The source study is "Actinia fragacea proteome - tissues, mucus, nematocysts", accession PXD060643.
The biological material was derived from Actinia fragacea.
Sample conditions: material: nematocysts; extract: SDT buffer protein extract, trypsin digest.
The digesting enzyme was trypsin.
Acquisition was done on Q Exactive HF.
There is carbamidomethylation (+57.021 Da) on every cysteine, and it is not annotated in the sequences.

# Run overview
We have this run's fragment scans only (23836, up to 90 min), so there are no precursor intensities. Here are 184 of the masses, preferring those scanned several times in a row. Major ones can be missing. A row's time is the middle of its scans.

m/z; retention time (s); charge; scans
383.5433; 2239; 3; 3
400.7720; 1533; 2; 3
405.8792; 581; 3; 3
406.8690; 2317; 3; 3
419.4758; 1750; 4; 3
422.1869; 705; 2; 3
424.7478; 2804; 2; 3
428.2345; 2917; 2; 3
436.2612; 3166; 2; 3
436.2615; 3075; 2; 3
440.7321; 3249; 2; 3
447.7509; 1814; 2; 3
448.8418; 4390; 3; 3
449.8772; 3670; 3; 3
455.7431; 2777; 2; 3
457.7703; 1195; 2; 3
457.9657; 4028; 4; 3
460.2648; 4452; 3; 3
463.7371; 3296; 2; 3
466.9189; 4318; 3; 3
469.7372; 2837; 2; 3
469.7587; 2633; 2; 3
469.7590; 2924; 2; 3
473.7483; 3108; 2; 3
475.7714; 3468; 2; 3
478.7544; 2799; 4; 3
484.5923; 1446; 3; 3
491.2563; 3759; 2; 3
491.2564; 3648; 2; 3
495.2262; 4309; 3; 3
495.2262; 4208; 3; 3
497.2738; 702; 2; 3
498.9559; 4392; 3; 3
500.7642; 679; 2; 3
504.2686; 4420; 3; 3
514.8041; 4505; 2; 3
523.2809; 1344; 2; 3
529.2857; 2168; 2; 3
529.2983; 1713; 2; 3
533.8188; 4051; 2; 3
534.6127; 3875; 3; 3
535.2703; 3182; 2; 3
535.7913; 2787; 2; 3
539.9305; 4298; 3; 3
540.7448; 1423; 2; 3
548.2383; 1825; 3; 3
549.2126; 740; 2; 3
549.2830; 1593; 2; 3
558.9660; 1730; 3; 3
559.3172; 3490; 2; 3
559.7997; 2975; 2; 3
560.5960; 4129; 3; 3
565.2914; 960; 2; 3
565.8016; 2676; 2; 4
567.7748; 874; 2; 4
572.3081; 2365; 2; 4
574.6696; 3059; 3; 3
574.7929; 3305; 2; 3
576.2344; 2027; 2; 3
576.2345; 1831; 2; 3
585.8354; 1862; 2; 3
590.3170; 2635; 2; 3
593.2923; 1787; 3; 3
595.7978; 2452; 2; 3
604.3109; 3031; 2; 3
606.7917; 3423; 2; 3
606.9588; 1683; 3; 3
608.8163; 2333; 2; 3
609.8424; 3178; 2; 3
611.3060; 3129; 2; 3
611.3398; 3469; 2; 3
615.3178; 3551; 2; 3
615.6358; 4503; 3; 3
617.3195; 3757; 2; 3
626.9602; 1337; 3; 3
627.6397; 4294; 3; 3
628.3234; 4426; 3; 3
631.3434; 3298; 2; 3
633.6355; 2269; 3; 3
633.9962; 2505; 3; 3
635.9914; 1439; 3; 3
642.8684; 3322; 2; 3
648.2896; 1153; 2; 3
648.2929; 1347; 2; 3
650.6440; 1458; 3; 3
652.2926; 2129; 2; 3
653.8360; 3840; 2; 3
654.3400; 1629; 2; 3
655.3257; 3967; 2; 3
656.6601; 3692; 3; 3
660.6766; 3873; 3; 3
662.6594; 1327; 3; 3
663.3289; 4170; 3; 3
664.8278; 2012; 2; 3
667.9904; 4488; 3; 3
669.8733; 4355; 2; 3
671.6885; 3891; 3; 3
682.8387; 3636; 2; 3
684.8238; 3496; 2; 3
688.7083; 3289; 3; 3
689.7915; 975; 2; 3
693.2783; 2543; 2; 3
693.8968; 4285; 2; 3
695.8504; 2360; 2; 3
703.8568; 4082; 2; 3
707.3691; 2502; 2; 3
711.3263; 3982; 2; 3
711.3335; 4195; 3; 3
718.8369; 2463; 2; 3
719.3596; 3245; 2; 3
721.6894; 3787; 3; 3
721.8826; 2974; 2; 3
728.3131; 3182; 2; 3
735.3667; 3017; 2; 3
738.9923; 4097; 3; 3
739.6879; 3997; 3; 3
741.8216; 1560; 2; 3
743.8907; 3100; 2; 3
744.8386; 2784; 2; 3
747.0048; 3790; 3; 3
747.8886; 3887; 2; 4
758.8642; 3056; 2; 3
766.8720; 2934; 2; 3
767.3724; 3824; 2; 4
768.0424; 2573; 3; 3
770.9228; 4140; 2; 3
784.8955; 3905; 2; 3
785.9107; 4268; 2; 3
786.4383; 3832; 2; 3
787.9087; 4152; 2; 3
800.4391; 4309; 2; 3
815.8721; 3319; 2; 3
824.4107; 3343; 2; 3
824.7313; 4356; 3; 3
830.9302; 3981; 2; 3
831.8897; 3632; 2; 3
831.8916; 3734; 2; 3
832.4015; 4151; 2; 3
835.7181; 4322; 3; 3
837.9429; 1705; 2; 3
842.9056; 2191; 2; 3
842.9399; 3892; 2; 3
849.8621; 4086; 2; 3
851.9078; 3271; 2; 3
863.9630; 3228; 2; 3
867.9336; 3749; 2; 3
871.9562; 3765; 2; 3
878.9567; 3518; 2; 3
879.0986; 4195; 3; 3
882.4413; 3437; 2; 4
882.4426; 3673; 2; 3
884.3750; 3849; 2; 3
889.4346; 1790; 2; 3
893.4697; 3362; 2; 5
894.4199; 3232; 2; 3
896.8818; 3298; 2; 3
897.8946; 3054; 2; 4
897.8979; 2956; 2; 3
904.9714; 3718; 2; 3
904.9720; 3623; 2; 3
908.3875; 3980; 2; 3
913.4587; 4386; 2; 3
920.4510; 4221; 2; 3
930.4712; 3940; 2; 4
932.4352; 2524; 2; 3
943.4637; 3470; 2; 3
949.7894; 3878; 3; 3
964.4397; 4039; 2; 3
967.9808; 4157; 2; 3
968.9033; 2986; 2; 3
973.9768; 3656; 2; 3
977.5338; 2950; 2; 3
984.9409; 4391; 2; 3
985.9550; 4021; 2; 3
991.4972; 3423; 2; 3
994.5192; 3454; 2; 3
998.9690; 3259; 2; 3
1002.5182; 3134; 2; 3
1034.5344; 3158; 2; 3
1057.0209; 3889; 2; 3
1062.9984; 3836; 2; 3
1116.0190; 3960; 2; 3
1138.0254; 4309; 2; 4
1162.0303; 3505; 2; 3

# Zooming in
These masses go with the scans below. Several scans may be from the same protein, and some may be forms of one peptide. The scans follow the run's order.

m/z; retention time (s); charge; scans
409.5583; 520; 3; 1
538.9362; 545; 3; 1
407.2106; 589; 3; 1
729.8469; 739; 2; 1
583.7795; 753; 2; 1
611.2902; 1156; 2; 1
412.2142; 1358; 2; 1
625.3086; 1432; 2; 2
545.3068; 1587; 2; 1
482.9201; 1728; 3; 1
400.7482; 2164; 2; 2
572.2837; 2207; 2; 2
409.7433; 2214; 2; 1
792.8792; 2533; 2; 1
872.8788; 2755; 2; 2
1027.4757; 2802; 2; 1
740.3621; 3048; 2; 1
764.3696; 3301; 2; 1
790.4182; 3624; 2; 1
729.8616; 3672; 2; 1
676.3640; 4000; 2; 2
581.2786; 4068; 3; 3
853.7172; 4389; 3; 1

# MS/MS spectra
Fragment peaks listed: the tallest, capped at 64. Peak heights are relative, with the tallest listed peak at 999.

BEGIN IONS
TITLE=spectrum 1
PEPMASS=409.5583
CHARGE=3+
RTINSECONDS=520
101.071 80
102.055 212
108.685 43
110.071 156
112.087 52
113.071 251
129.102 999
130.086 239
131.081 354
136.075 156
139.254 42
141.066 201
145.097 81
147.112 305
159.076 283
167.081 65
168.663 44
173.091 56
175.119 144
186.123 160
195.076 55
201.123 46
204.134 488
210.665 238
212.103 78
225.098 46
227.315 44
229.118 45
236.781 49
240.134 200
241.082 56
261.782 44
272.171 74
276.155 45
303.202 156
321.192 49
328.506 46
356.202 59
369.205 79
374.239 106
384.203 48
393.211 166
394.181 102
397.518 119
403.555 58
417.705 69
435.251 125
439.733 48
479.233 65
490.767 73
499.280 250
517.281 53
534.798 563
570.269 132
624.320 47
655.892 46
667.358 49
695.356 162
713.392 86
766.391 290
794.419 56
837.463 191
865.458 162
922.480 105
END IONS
Assignment: GTAQRPNGAAVGK
Reliability: 99%
What each peak is: y1-H2O = 129.102 | y11(2+) = 534.798 | y2 = 204.134 | a2 = 131.081 | y1 = 147.112 | b2 = 159.076 | y10(2+) = 499.280 | y1-NH3 = 130.086 | b2-H2O = 141.066 | y2-H2O = 186.123 | y3 = 303.202 | y9(2+) = 435.251 | y4 = 374.239 | y8 = 713.392 | imm Q = 101.071 | b3-H2O = 212.103 | y10-NH3(2+) = 490.767 | internal AQR = 356.202 | precursor-H2O(3+) = 403.555 | imm R-NH3 = 112.087

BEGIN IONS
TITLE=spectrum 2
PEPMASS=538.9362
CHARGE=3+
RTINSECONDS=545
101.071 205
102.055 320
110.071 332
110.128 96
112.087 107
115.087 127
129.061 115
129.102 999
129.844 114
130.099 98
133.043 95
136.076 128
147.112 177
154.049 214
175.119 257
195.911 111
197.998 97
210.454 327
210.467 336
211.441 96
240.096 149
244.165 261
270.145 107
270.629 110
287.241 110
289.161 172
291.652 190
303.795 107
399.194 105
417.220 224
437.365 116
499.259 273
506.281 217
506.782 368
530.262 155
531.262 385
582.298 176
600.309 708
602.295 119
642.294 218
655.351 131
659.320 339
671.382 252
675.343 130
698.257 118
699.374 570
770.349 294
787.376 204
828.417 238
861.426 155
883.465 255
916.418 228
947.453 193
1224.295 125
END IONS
Assignment: RVNETVEQQNQNR
Reliability: 99%
What each peak is: b5 = 600.309 | b6 = 699.374 | y4 = 531.262 | y5 = 659.320 | imm E = 102.055 | y6-NH3 = 770.349 | b4 = 499.259 | y1 = 175.119 | a6 = 671.382 | b7 = 828.417 | y7 = 916.418 | y3 = 417.220 | y5-NH3 = 642.294 | imm Q = 101.071 | y6 = 787.376 | b5-H2O(2+) = 291.652 | b5-H2O = 582.298 | y2 = 289.161 | imm R-NH3 = 112.087

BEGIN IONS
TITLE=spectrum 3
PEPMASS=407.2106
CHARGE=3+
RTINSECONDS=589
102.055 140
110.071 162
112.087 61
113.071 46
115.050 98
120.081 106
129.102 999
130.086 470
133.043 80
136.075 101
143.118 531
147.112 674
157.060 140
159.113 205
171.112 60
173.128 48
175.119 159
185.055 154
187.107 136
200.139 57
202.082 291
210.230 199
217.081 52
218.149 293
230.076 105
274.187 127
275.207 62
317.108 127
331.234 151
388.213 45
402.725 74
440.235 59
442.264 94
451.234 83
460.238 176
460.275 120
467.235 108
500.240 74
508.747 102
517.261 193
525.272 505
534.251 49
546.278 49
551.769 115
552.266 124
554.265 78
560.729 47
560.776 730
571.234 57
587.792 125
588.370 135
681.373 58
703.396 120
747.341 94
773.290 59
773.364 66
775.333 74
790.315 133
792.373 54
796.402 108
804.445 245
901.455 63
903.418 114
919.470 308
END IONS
Assignment: VSNDTDKELAK
Reliability: 99%
What each peak is: y1-H2O = 129.102 | y10(2+) = 560.776 | y1 = 147.112 | y1-NH3 = 130.086 | y8 = 919.470 | y2 = 218.149 | internal SN = 202.082 | y7 = 804.445 | a2 = 159.113 | y9(2+) = 517.261 | y8(2+) = 460.238 | y3 = 331.234 | imm E = 102.055 | b2 = 187.107 | y5 = 588.370 | internal SND = 317.108 | y10-NH3(2+) = 552.266 | y6 = 703.396 | y4 = 460.275 | y10-H2O(2+) = 551.769 | internal ND = 230.076 | y9-NH3(2+) = 508.747 | y4-H2O = 442.264 | y8-H2O(2+) = 451.234 | y7(2+) = 402.725 | y8-H2O = 901.455 | y2-H2O = 200.139 | internal DT = 217.081

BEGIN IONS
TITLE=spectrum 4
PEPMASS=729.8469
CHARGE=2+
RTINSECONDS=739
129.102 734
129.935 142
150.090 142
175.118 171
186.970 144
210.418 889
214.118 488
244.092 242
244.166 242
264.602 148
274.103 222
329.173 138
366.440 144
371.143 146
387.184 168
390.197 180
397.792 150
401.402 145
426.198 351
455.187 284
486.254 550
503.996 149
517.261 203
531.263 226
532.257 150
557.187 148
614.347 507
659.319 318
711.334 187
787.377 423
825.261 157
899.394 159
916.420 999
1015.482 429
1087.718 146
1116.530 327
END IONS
Compared with scan 2, this peptide measures about 156.11 Da lighter. The peaks in common include that scan's y1, y4, y5, y6 and y7.
Assignment: VNETVEQQNQNR
Reliability: 90%
What each peak is: y7 = 916.420 | b2 = 214.118 | y8 = 1015.482 | y6 = 787.377 | b4-H2O = 426.198 | y9 = 1116.530 | y5 = 659.319 | y4 = 531.263 | y1 = 175.118 | y7-NH3 = 899.394

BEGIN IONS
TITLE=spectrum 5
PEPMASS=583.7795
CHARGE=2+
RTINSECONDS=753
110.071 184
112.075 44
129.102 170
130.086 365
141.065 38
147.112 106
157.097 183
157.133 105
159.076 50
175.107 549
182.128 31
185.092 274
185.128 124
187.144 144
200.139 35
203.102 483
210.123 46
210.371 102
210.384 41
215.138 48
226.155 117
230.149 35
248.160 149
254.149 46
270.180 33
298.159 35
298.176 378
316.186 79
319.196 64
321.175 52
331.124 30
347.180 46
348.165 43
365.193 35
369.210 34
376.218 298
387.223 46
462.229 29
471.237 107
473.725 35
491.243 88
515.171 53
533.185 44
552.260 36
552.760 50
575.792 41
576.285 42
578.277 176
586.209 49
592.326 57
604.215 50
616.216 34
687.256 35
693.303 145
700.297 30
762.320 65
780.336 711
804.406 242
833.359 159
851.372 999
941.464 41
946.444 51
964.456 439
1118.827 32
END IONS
Assignment: TTIASDSDGATK
Reliability: 99%
What each peak is: y9 = 851.372 | y8 = 780.336 | a2 = 175.107 | b2 = 203.102 | y10 = 964.456 | b3-H2O = 298.176 | y1-NH3 = 130.086 | y4 = 376.218 | b2-H2O = 185.092 | y6 = 578.277 | y1-H2O = 129.102 | y9-H2O = 833.359 | y2 = 248.160 | y7 = 693.303 | internal TI-CO = 187.144 | internal IA = 185.128 | y1 = 147.112 | internal IA-CO = 157.133 | y5 = 491.243 | b3 = 316.186 | y8-H2O = 762.320 | y3 = 319.196 | y10-H2O = 946.444 | internal AS = 159.076 | internal TI = 215.138 | b4 = 387.223 | internal AS-H2O = 141.065 | y10-H2O(2+) = 473.725 | y2-H2O = 230.149 | b4-H2O = 369.210 | internal SDGA = 331.124

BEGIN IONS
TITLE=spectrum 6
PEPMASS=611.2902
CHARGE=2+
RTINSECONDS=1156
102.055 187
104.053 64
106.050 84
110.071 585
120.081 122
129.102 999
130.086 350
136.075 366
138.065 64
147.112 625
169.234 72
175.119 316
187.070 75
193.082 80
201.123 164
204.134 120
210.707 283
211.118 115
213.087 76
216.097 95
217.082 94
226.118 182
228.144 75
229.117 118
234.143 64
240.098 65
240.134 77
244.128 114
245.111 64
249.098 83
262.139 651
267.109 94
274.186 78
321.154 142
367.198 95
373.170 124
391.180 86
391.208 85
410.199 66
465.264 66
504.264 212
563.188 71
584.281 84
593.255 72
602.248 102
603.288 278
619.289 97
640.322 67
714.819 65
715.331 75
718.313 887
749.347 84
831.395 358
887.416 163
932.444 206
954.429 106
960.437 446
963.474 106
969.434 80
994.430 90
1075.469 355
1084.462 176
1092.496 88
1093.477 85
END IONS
Assignment: ARYPDDIEDK
Reliability: 99%
What each peak is: y1-H2O = 129.102 | b6 = 718.313 | y2 = 262.139 | y1 = 147.112 | b8 = 960.437 | imm Y = 136.075 | b7 = 831.395 | b9 = 1075.469 | y1-NH3 = 130.086 | b5 = 603.288 | y4 = 504.264 | a8 = 932.444 | imm E = 102.055 | internal DI-CO = 201.123 | y3-H2O = 373.170 | internal DI = 229.117 | b2-NH3 = 211.118 | y2-H2O = 244.128 | y5 = 619.289 | y8 = 994.430 | y3 = 391.180 | b3 = 391.208 | internal PD = 213.087 | b2 = 228.144 | y2-NH3 = 245.111

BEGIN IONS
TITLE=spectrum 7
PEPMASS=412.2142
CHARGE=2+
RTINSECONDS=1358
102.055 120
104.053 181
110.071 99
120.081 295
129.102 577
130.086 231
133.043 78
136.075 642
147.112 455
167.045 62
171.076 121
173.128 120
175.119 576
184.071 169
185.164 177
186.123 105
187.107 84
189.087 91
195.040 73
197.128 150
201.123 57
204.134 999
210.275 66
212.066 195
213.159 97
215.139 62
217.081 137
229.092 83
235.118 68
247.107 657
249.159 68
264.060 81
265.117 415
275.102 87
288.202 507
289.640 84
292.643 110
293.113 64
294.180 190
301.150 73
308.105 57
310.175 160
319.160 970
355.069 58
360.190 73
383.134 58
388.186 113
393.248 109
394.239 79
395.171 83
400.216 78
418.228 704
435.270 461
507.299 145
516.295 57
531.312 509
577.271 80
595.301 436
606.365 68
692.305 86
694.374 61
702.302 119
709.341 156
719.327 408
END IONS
Assignment: EYLVDGK
Reliability: 99%
What each peak is: y2 = 204.134 | y3 = 319.160 | y4 = 418.228 | imm Y = 136.075 | y1-H2O = 129.102 | y5 = 531.312 | y1 = 147.112 | a2 = 265.117 | y1-NH3 = 130.086 | internal LV-CO = 185.164 | a1 = 102.055 | b3-H2O = 388.186 | y2-H2O = 186.123 | internal LV = 213.159 | b2-H2O = 275.102 | y2-NH3 = 187.107 | y4-H2O = 400.216 | y3-H2O = 301.150 | b2 = 293.113 | y6 = 694.374

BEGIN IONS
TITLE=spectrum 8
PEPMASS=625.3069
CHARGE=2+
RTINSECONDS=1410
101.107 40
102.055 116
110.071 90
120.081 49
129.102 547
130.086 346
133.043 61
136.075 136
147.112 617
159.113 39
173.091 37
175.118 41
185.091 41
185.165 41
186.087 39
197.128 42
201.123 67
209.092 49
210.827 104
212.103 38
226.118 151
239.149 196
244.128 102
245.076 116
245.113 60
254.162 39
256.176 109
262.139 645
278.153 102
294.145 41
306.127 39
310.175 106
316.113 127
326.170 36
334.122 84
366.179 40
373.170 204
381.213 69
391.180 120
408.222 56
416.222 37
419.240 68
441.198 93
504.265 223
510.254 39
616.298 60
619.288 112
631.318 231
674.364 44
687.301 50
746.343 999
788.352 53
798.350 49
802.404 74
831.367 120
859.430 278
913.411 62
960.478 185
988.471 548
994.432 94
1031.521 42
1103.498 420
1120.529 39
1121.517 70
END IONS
Assignment: VRYPDDIEDK
Reliability: 99%
What each peak is: b6 = 746.343 | y2 = 262.139 | y1 = 147.112 | b8 = 988.471 | y1-H2O = 129.102 | b9 = 1103.498 | y1-NH3 = 130.086 | b7 = 859.430 | b5 = 631.318 | y4 = 504.265 | y3-H2O = 373.170 | b2-NH3 = 239.149 | a8 = 960.478 | imm Y = 136.075 | y7 = 831.367 | y3 = 391.180 | imm E = 102.055 | internal ED = 245.076 | y5 = 619.288 | b2 = 256.176 | y2-H2O = 244.128 | y8 = 994.432 | internal PDDI = 441.198 | b3 = 419.240 | precursor-H2O(2+) = 616.298 | y2-NH3 = 245.113 | imm K = 101.107

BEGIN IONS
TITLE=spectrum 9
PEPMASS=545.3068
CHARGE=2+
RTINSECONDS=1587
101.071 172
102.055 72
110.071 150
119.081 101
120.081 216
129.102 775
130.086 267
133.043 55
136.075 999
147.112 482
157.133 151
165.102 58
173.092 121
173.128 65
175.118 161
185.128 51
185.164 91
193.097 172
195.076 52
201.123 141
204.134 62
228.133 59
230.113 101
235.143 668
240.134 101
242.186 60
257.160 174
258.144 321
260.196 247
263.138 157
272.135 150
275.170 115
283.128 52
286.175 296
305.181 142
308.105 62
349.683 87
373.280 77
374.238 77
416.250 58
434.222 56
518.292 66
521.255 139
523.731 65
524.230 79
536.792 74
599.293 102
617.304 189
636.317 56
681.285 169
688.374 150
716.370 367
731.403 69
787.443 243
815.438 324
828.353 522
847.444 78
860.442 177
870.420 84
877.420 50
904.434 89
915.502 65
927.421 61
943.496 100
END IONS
Assignment: RDPFTVVQK
Reliability: 99%
What each peak is: y1-H2O = 129.102 | y1 = 147.112 | b6 = 716.370 | b7 = 815.438 | y2-NH3 = 258.144 | y1-NH3 = 130.086 | a7 = 787.443 | imm F = 120.081 | b5 = 617.304 | y2-H2O = 257.160 | imm Q = 101.071 | b2 = 272.135 | a6 = 688.374 | y2 = 275.170 | b5-H2O = 599.293 | b8 = 943.496 | b6-H2O(2+) = 349.683 | y3 = 374.238 | precursor-NH3(2+) = 536.792 | a8 = 915.502

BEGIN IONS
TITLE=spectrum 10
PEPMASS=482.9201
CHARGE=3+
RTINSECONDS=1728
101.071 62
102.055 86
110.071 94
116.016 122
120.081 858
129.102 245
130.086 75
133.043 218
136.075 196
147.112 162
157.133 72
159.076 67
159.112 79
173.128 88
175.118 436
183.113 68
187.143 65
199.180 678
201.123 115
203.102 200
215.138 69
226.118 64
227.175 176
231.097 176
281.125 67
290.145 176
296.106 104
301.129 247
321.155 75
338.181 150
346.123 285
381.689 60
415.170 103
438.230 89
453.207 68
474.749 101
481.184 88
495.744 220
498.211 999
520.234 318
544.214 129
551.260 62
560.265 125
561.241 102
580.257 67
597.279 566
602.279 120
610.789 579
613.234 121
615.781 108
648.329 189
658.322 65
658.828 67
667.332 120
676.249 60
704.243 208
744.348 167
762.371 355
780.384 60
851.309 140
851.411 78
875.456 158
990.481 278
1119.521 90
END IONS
Assignment: LLTEDLNKTEDR
Reliability: 99%
What each peak is: a2 = 199.180 | y10(2+) = 610.789 | y1 = 175.118 | y6 = 762.371 | y4 = 520.234 | internal TED = 346.123 | y8 = 990.481 | y8(2+) = 495.744 | y5 = 648.329 | b2 = 227.175 | y2 = 290.145 | y7 = 875.456 | y9(2+) = 560.265 | y10-NH3(2+) = 602.279 | y11(2+) = 667.332 | y9 = 1119.521 | y7(2+) = 438.230 | imm E = 102.055 | y11-H2O(2+) iso1 = 658.828 | y11-H2O(2+) = 658.322 | y9-H2O(2+) = 551.260 | y6(2+) = 381.689

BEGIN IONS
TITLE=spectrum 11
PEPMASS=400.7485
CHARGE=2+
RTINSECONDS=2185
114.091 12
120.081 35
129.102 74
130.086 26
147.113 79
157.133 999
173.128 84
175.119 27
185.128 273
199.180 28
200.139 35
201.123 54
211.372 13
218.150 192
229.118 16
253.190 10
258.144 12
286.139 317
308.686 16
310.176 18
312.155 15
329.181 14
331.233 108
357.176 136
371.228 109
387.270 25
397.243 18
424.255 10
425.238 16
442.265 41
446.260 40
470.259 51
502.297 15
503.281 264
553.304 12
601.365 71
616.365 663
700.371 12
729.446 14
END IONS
Assignment: AILGDIAK
Reliability: 99%
What each peak is: a2 = 157.133 | y6 = 616.365 | internal LGD = 286.139 | b2 = 185.128 | y5 = 503.281 | y2 = 218.150 | internal GDIA = 357.176 | y3 = 331.233 | y1 = 147.113 | y1-H2O = 129.102 | y2-NH3 = 201.123 | b5 = 470.259 | a5 = 442.265 | y4 = 446.260 | y2-H2O = 200.139 | y1-NH3 = 130.086 | internal DI = 229.118 | y6(2+) = 308.686 | y7 = 729.446

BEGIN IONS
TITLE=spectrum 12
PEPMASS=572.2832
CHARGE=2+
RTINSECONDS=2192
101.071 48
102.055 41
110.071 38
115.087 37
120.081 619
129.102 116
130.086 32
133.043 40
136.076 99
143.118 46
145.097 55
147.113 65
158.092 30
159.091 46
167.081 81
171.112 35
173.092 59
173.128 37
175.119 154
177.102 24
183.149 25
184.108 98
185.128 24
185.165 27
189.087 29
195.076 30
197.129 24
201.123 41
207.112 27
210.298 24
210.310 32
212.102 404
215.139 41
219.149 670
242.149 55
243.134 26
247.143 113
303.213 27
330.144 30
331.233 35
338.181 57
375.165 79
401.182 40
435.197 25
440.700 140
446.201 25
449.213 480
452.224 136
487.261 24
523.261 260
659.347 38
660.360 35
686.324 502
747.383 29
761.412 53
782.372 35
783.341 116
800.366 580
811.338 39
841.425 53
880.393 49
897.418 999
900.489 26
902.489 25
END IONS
Assignment: FVPNYANYR
Reliability: 99%
What each peak is: y7 = 897.418 | a2 = 219.149 | imm F = 120.081 | y6 = 800.366 | y5 = 686.324 | y7(2+) = 449.213 | internal PN = 212.102 | y4 = 523.261 | y1 = 175.119 | y7-NH3(2+) = 440.700 | y3 = 452.224 | y6-NH3 = 783.341 | b2 = 247.143 | imm Y = 136.076 | internal PN-CO = 184.108 | internal PNY = 375.165 | y2 = 338.181 | y7-NH3 = 880.393 | y1-NH3 = 158.092 | y3-NH3 = 435.197 | internal PNYA = 446.201 | internal VP = 197.129

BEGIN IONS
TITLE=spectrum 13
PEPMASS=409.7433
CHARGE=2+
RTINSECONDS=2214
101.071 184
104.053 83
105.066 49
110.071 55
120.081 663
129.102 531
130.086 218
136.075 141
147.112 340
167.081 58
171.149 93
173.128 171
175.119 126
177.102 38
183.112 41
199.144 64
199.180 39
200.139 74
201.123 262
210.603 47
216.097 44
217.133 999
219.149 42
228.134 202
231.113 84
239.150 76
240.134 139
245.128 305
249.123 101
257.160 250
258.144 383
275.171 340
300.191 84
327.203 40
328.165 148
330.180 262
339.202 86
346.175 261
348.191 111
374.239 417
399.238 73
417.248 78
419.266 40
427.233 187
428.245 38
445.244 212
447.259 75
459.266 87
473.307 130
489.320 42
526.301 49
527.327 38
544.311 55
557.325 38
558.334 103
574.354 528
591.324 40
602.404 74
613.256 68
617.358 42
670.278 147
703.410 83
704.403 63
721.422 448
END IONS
Relative to scan 9, this peptide measures about 271.13 Da lighter. The peaks in common include that scan's y1, y2 and y3. Moved by the same mass: scan 9's b5 to 346.175 (b3 here), b6 to 445.244 (b4 here), b7 to 544.311 (b5 here).
Assignment: PFTVVQK
Reliability: 99%
What each peak is: a2 = 217.133 | imm F = 120.081 | y1-H2O = 129.102 | y5 = 574.354 | y6 = 721.422 | y3 = 374.239 | y2-NH3 = 258.144 | y1 = 147.112 | y2 = 275.171 | b2 = 245.128 | internal TV = 201.123 | internal FTV-H2O = 330.180 | b3 = 346.175 | y2-H2O = 257.160 | y1-NH3 = 130.086 | b4 = 445.244 | internal VQ = 228.134 | b4-H2O = 427.233 | imm Q = 101.071 | internal TV-CO = 173.128 | b3-H2O = 328.165 | y4 = 473.307 | internal FTV = 348.191 | internal FT = 249.123 | internal VV-CO = 171.149 | internal TVV = 300.191 | internal FT-H2O = 231.113 | y6-H2O = 703.410 | a4 = 417.248 | internal FTVV = 447.259 | internal VQ-CO = 200.139 | internal VV = 199.144 | y6-NH3 = 704.403 | b5 = 544.311 | b5-H2O = 526.301 | internal TV-H2O = 183.112 | internal VVQ = 327.203 | y5-NH3 = 557.325

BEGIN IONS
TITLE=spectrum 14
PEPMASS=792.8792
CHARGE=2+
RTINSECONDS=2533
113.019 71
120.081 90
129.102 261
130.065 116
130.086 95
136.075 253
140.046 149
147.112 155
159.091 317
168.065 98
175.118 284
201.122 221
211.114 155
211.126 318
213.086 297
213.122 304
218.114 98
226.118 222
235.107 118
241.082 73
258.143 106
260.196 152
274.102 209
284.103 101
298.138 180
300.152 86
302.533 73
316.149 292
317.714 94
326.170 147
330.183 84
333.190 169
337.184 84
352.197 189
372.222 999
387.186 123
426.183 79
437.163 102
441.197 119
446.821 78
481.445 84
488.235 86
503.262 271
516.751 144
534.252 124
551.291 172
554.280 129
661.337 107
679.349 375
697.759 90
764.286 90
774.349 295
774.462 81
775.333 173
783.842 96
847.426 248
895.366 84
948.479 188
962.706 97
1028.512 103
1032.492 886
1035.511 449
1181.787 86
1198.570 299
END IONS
Assignment: LSDAYSTGSSLMPQK
Reliability: 99%
What each peak is: y3 = 372.222 | y10 = 1035.511 | y11 = 1198.570 | b3 = 316.149 | y4 = 503.262 | y1-H2O = 129.102 | imm Y = 136.075 | y8 = 847.426 | b2 = 201.122 | internal SDA = 274.102 | y9 = 948.479 | b3-H2O = 298.138 | y1 = 147.112 | b4 = 387.186 | y2-NH3 = 258.143 | internal SDAY = 437.163 | y1-NH3 = 130.086

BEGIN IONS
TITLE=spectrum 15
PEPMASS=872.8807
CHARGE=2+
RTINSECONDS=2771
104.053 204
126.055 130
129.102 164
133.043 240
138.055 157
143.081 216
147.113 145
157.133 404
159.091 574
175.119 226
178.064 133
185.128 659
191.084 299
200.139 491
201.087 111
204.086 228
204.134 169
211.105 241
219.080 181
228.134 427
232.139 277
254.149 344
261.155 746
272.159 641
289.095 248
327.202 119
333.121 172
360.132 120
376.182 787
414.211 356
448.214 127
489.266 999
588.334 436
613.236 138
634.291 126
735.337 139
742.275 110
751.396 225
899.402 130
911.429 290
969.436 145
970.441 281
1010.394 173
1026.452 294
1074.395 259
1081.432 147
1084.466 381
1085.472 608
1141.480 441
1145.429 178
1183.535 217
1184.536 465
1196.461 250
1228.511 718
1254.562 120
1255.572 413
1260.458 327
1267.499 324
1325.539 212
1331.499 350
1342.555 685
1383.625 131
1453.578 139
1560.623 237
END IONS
Assignment: AECQAVDAYTWTDGR as its M+2 isotope
Reliability: 90%
What each peak is: y9 iso1 = 1085.472 | imm W = 159.091 | y10 iso1 = 1184.536 | y11 iso1 = 1255.572 | y9 = 1084.466 | y8 iso1 = 970.441 | y2 = 232.139 | imm C(cam) = 133.043 | y1 = 175.119 | y10 = 1183.535 | a3 = 333.121 | y8 = 969.436 | y6 = 735.337 | y4 = 448.214 | y5 = 634.291 | y11 = 1254.562 | b2 = 201.087

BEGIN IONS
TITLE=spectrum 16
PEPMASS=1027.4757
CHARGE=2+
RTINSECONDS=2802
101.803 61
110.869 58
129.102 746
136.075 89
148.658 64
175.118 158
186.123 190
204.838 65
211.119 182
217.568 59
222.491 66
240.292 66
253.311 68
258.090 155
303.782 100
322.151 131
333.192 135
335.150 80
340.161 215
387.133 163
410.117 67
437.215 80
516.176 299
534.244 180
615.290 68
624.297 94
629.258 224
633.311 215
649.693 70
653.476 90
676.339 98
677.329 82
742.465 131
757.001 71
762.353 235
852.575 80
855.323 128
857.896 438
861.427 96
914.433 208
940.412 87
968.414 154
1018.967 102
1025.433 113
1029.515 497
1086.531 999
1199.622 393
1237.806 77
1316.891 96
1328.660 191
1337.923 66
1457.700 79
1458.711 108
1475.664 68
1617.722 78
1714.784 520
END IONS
Assignment: unknown

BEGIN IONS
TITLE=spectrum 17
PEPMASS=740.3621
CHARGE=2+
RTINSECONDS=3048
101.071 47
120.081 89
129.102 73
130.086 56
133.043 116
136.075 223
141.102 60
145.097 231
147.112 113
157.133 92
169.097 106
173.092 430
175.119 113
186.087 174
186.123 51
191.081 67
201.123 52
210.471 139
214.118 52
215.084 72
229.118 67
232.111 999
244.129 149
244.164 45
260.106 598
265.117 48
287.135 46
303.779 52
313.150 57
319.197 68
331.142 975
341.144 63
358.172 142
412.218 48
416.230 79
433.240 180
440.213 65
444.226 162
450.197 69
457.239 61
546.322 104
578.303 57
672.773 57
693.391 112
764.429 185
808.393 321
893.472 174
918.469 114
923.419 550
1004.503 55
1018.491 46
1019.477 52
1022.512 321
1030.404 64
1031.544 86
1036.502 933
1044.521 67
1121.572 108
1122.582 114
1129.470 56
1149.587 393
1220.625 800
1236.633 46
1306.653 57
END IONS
Assignment: CVAIIDTEQFQR
Reliability: 99%
What each peak is: a2 = 232.111 | b3 = 331.142 | y8 = 1036.502 | y10 = 1220.625 | b2 = 260.106 | y7 = 923.419 | y9 = 1149.587 | y6 = 808.393 | b4 = 444.226 | a1 = 133.043 | y1 = 175.119 | imm F = 120.081 | a4 = 416.230 | internal ID = 229.118 | y4 = 578.303 | y8-NH3 = 1019.477 | internal ID-CO = 201.123 | imm Q = 101.071 | y8-H2O = 1018.491

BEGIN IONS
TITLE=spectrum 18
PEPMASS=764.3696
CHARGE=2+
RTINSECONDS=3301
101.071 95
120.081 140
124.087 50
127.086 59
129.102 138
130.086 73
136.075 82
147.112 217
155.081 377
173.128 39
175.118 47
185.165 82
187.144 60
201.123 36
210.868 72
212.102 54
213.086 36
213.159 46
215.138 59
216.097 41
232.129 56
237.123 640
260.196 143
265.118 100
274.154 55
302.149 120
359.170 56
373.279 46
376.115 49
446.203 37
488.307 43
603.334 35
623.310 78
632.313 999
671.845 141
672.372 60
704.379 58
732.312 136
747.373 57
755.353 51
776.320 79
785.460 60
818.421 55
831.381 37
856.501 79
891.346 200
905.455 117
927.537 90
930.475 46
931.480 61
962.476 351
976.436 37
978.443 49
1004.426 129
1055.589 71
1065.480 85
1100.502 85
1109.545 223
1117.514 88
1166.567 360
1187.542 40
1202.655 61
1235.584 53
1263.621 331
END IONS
Assignment: QYGLSFVPDEESR as its M+1 isotope
Reliability: 50%
Alternative assignments: QMWAYVCTDLLK 10%
The fragments do not clearly separate these candidates.
What each peak is for the leading candidate: imm F = 120.081 | y6 = 732.312 | a1 = 101.071 | y9 = 1065.480 | imm Y = 136.075 | y11 = 1235.584 | y8 = 978.443 | y1 = 175.118 | y7 = 831.381

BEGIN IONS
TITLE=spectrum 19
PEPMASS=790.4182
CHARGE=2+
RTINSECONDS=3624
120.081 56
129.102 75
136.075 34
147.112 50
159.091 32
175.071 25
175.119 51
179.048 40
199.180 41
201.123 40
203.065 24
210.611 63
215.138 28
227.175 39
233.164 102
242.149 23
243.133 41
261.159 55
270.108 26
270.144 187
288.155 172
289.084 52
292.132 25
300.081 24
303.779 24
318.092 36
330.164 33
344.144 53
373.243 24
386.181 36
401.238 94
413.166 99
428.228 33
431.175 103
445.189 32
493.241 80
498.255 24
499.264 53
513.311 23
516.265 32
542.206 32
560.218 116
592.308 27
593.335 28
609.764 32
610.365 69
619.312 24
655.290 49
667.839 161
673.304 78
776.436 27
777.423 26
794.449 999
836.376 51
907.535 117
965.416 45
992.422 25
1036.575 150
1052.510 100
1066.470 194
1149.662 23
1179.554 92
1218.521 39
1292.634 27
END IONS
Assignment: IDDSIEIPSPPLQR
Reliability: 99%
What each peak is: y7 = 794.449 | y9 = 1036.575 | y8 = 907.535 | b4 = 431.175 | b4-H2O = 413.166 | b6 = 673.304 | y5 = 610.365 | b3 = 344.144 | y1 = 175.119 | b6-H2O = 655.290 | internal IE = 243.133 | a2 = 201.123 | internal DDS = 318.092 | internal SIE = 330.164 | internal DSIE = 445.189 | internal IE-CO = 215.138 | y5-NH3 = 593.335 | y7-H2O = 776.436 | y7-NH3 = 777.423 | internal DS = 203.065 | internal DDS-H2O = 300.081 | y10 = 1149.662 | internal LQ = 242.149 | y4 = 513.311
Another precursor seems to contribute: SSLLITEEDVTNMK (2+), giving y1 = 147.112 | b2 = 175.071 | b3 = 288.155 | b4 = 401.238 | y4 = 493.241 | y5 = 592.308 | y7 = 836.376 | y8 = 965.416 | y9 = 1066.470 | y10 = 1179.554 | y11 = 1292.634

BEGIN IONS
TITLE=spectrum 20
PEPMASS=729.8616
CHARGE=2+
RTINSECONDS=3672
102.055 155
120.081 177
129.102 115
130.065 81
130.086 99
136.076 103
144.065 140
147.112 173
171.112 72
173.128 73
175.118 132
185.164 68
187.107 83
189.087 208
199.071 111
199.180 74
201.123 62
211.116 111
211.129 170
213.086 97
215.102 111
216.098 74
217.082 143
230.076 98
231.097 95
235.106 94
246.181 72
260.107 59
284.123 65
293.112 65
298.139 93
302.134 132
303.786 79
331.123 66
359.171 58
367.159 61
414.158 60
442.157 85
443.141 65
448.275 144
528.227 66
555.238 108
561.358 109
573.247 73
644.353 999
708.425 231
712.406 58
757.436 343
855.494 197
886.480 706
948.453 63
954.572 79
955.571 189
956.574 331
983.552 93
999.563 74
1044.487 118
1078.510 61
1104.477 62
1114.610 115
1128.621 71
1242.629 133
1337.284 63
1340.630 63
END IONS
Assignment: unassigned

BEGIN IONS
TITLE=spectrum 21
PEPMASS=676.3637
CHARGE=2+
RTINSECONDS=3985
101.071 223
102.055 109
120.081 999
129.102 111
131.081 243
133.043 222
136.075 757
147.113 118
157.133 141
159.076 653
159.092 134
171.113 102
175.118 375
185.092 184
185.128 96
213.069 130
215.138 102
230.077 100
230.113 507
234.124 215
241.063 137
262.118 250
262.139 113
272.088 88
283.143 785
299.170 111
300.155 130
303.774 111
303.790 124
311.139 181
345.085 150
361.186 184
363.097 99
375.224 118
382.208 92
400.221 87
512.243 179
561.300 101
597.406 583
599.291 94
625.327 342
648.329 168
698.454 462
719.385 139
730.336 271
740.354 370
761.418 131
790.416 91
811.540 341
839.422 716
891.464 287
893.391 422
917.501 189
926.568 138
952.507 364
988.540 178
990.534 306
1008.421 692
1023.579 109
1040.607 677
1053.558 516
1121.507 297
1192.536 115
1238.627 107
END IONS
Assignment: unidentified
Several fragments fit a peptide of similar m/z: SAALDYMNYFR (2+), giving b2 = 159.076 | y1 = 175.118 | b3 = 230.113 | y4 = 599.291 | y5 = 730.336 | y6 = 893.391 | y7 = 1008.421 | y8 = 1121.507

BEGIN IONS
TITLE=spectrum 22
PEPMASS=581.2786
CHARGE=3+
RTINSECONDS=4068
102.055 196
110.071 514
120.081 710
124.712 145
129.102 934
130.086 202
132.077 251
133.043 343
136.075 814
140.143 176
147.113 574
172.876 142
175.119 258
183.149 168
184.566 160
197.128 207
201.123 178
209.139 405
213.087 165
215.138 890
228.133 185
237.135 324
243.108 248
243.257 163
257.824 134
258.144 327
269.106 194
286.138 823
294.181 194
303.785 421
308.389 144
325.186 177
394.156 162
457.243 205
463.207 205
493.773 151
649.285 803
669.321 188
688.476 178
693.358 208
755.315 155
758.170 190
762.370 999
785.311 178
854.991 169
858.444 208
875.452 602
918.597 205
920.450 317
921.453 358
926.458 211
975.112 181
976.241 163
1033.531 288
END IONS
Assignment: no reliable match

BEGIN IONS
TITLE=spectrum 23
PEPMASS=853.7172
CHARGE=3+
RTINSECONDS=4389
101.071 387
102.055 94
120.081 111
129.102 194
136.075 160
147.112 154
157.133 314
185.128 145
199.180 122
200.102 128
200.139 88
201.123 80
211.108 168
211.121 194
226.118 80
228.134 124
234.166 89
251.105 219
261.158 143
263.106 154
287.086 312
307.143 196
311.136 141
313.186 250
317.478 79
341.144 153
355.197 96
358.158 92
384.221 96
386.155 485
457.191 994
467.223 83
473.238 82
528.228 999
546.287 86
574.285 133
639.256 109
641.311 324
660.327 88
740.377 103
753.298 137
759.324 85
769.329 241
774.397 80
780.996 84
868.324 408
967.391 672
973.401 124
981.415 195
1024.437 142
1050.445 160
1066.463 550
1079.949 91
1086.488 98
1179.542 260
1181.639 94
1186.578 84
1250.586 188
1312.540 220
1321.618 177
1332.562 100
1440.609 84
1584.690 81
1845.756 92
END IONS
Assignment: AIQAQSPDTDMSEVIDM[Oxidation]HTYYK
Reliability: 90%
What each peak is: imm Q = 101.071 | a2 = 157.133 | b3 = 313.186 | y1-H2O = 129.102 | imm Y = 136.075 | y1 = 147.112 | b2 = 185.128 | y17(2+) = 1024.437 | y4 = 574.285 | y7 = 973.401 | y8 = 1086.488 | b4 = 384.221 | imm E = 102.055 | y15-H2O = 1845.756 | y18-NH3(2+) = 1079.949 | y3 = 473.238

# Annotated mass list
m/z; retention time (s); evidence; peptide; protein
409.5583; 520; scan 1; GTAQRPNGAAVGK; small monomeric GTPase (A0A6P8HYX7)
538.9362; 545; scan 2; RVNETVEQQNQNR; Glutamic acid-rich protein-like (A0A6P8HPD5)
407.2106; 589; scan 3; VSNDTDKELAK; dolichyl-diphosphooligosaccharide--protein glycotransferase (A0A6P8IGF5)
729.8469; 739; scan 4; VNETVEQQNQNR; Glutamic acid-rich protein-like (A0A6P8HPD5)
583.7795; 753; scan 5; TTIASDSDGATK; Glutamic acid-rich protein-like (A0A6P8HPD5)
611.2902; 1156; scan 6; ARYPDDIEDK; a variant or close relative of Tauropine dehydrogenase-like (A0A6P8I762)
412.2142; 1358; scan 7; EYLVDGK; Tauropine dehydrogenase-like (A0A6P8I762)
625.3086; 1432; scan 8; VRYPDDIEDK; Tauropine dehydrogenase-like (A0A6P8I762)
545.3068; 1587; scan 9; RDPFTVVQK; Tauropine dehydrogenase-like (A0A6P8I762)
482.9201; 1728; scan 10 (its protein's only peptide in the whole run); LLTEDLNKTEDR; Tropomyosin-2-like (A0A6P8IIC1) (rests on one peptide)
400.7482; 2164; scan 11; AILGDIAK; Tauropine dehydrogenase-like (A0A6P8I762)
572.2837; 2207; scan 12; FVPNYANYR; a variant or close relative of Tauropine dehydrogenase-like (A0A6P8I762)
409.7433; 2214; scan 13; PFTVVQK; Tauropine dehydrogenase-like (A0A6P8I762)
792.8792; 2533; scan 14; LSDAYSTGSSLMPQK; Argininosuccinate lyase-like (A0A6P8IDS4)
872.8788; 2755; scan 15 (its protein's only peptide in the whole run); AECQAVDAYTWTDGR as its M+2 isotope; Malic enzyme (A0A6P8ISW7) (rests on one peptide)
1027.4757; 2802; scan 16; unlabelled; -
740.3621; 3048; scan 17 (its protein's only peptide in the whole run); CVAIIDTEQFQR; Deoxynucleoside triphosphate triphosphohydrolase SAMHD1-like isoform X1 (A0A6P8I5Y8) (rests on one peptide)
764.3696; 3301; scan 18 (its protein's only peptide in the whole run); QYGLSFVPDEESR as its M+1 isotope (uncertain); Uncharacterized protein LOC116303762 (A0A6P8ISL7), if the peptide is right (rests on one peptide)
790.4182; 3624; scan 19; IDDSIEIPSPPLQR; Glutamic acid-rich protein-like (A0A6P8HPD5)
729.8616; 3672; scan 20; unlabelled; -
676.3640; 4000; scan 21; unlabelled; -
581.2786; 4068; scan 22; unlabelled; -
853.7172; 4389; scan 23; AIQAQSPDTDMSEVIDM[Oxidation]HTYYK; Tauropine dehydrogenase-like (A0A6P8I762)

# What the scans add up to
- Scans 2, 4, 5 and 19: 4 peptides of Glutamic acid-rich protein-like (LOC116293607, A0A6P8HPD5, Actinia tenebrosa). These scans cover residues 68-79, 388-401 and 659-671 of its 693 residues.
- Scans 6, 7, 8, 9, 11, 12, 13 and 23: 8 peptides of Tauropine dehydrogenase-like (LOC116298753, A0A6P8I762, Actinia tenebrosa) or of its close relatives.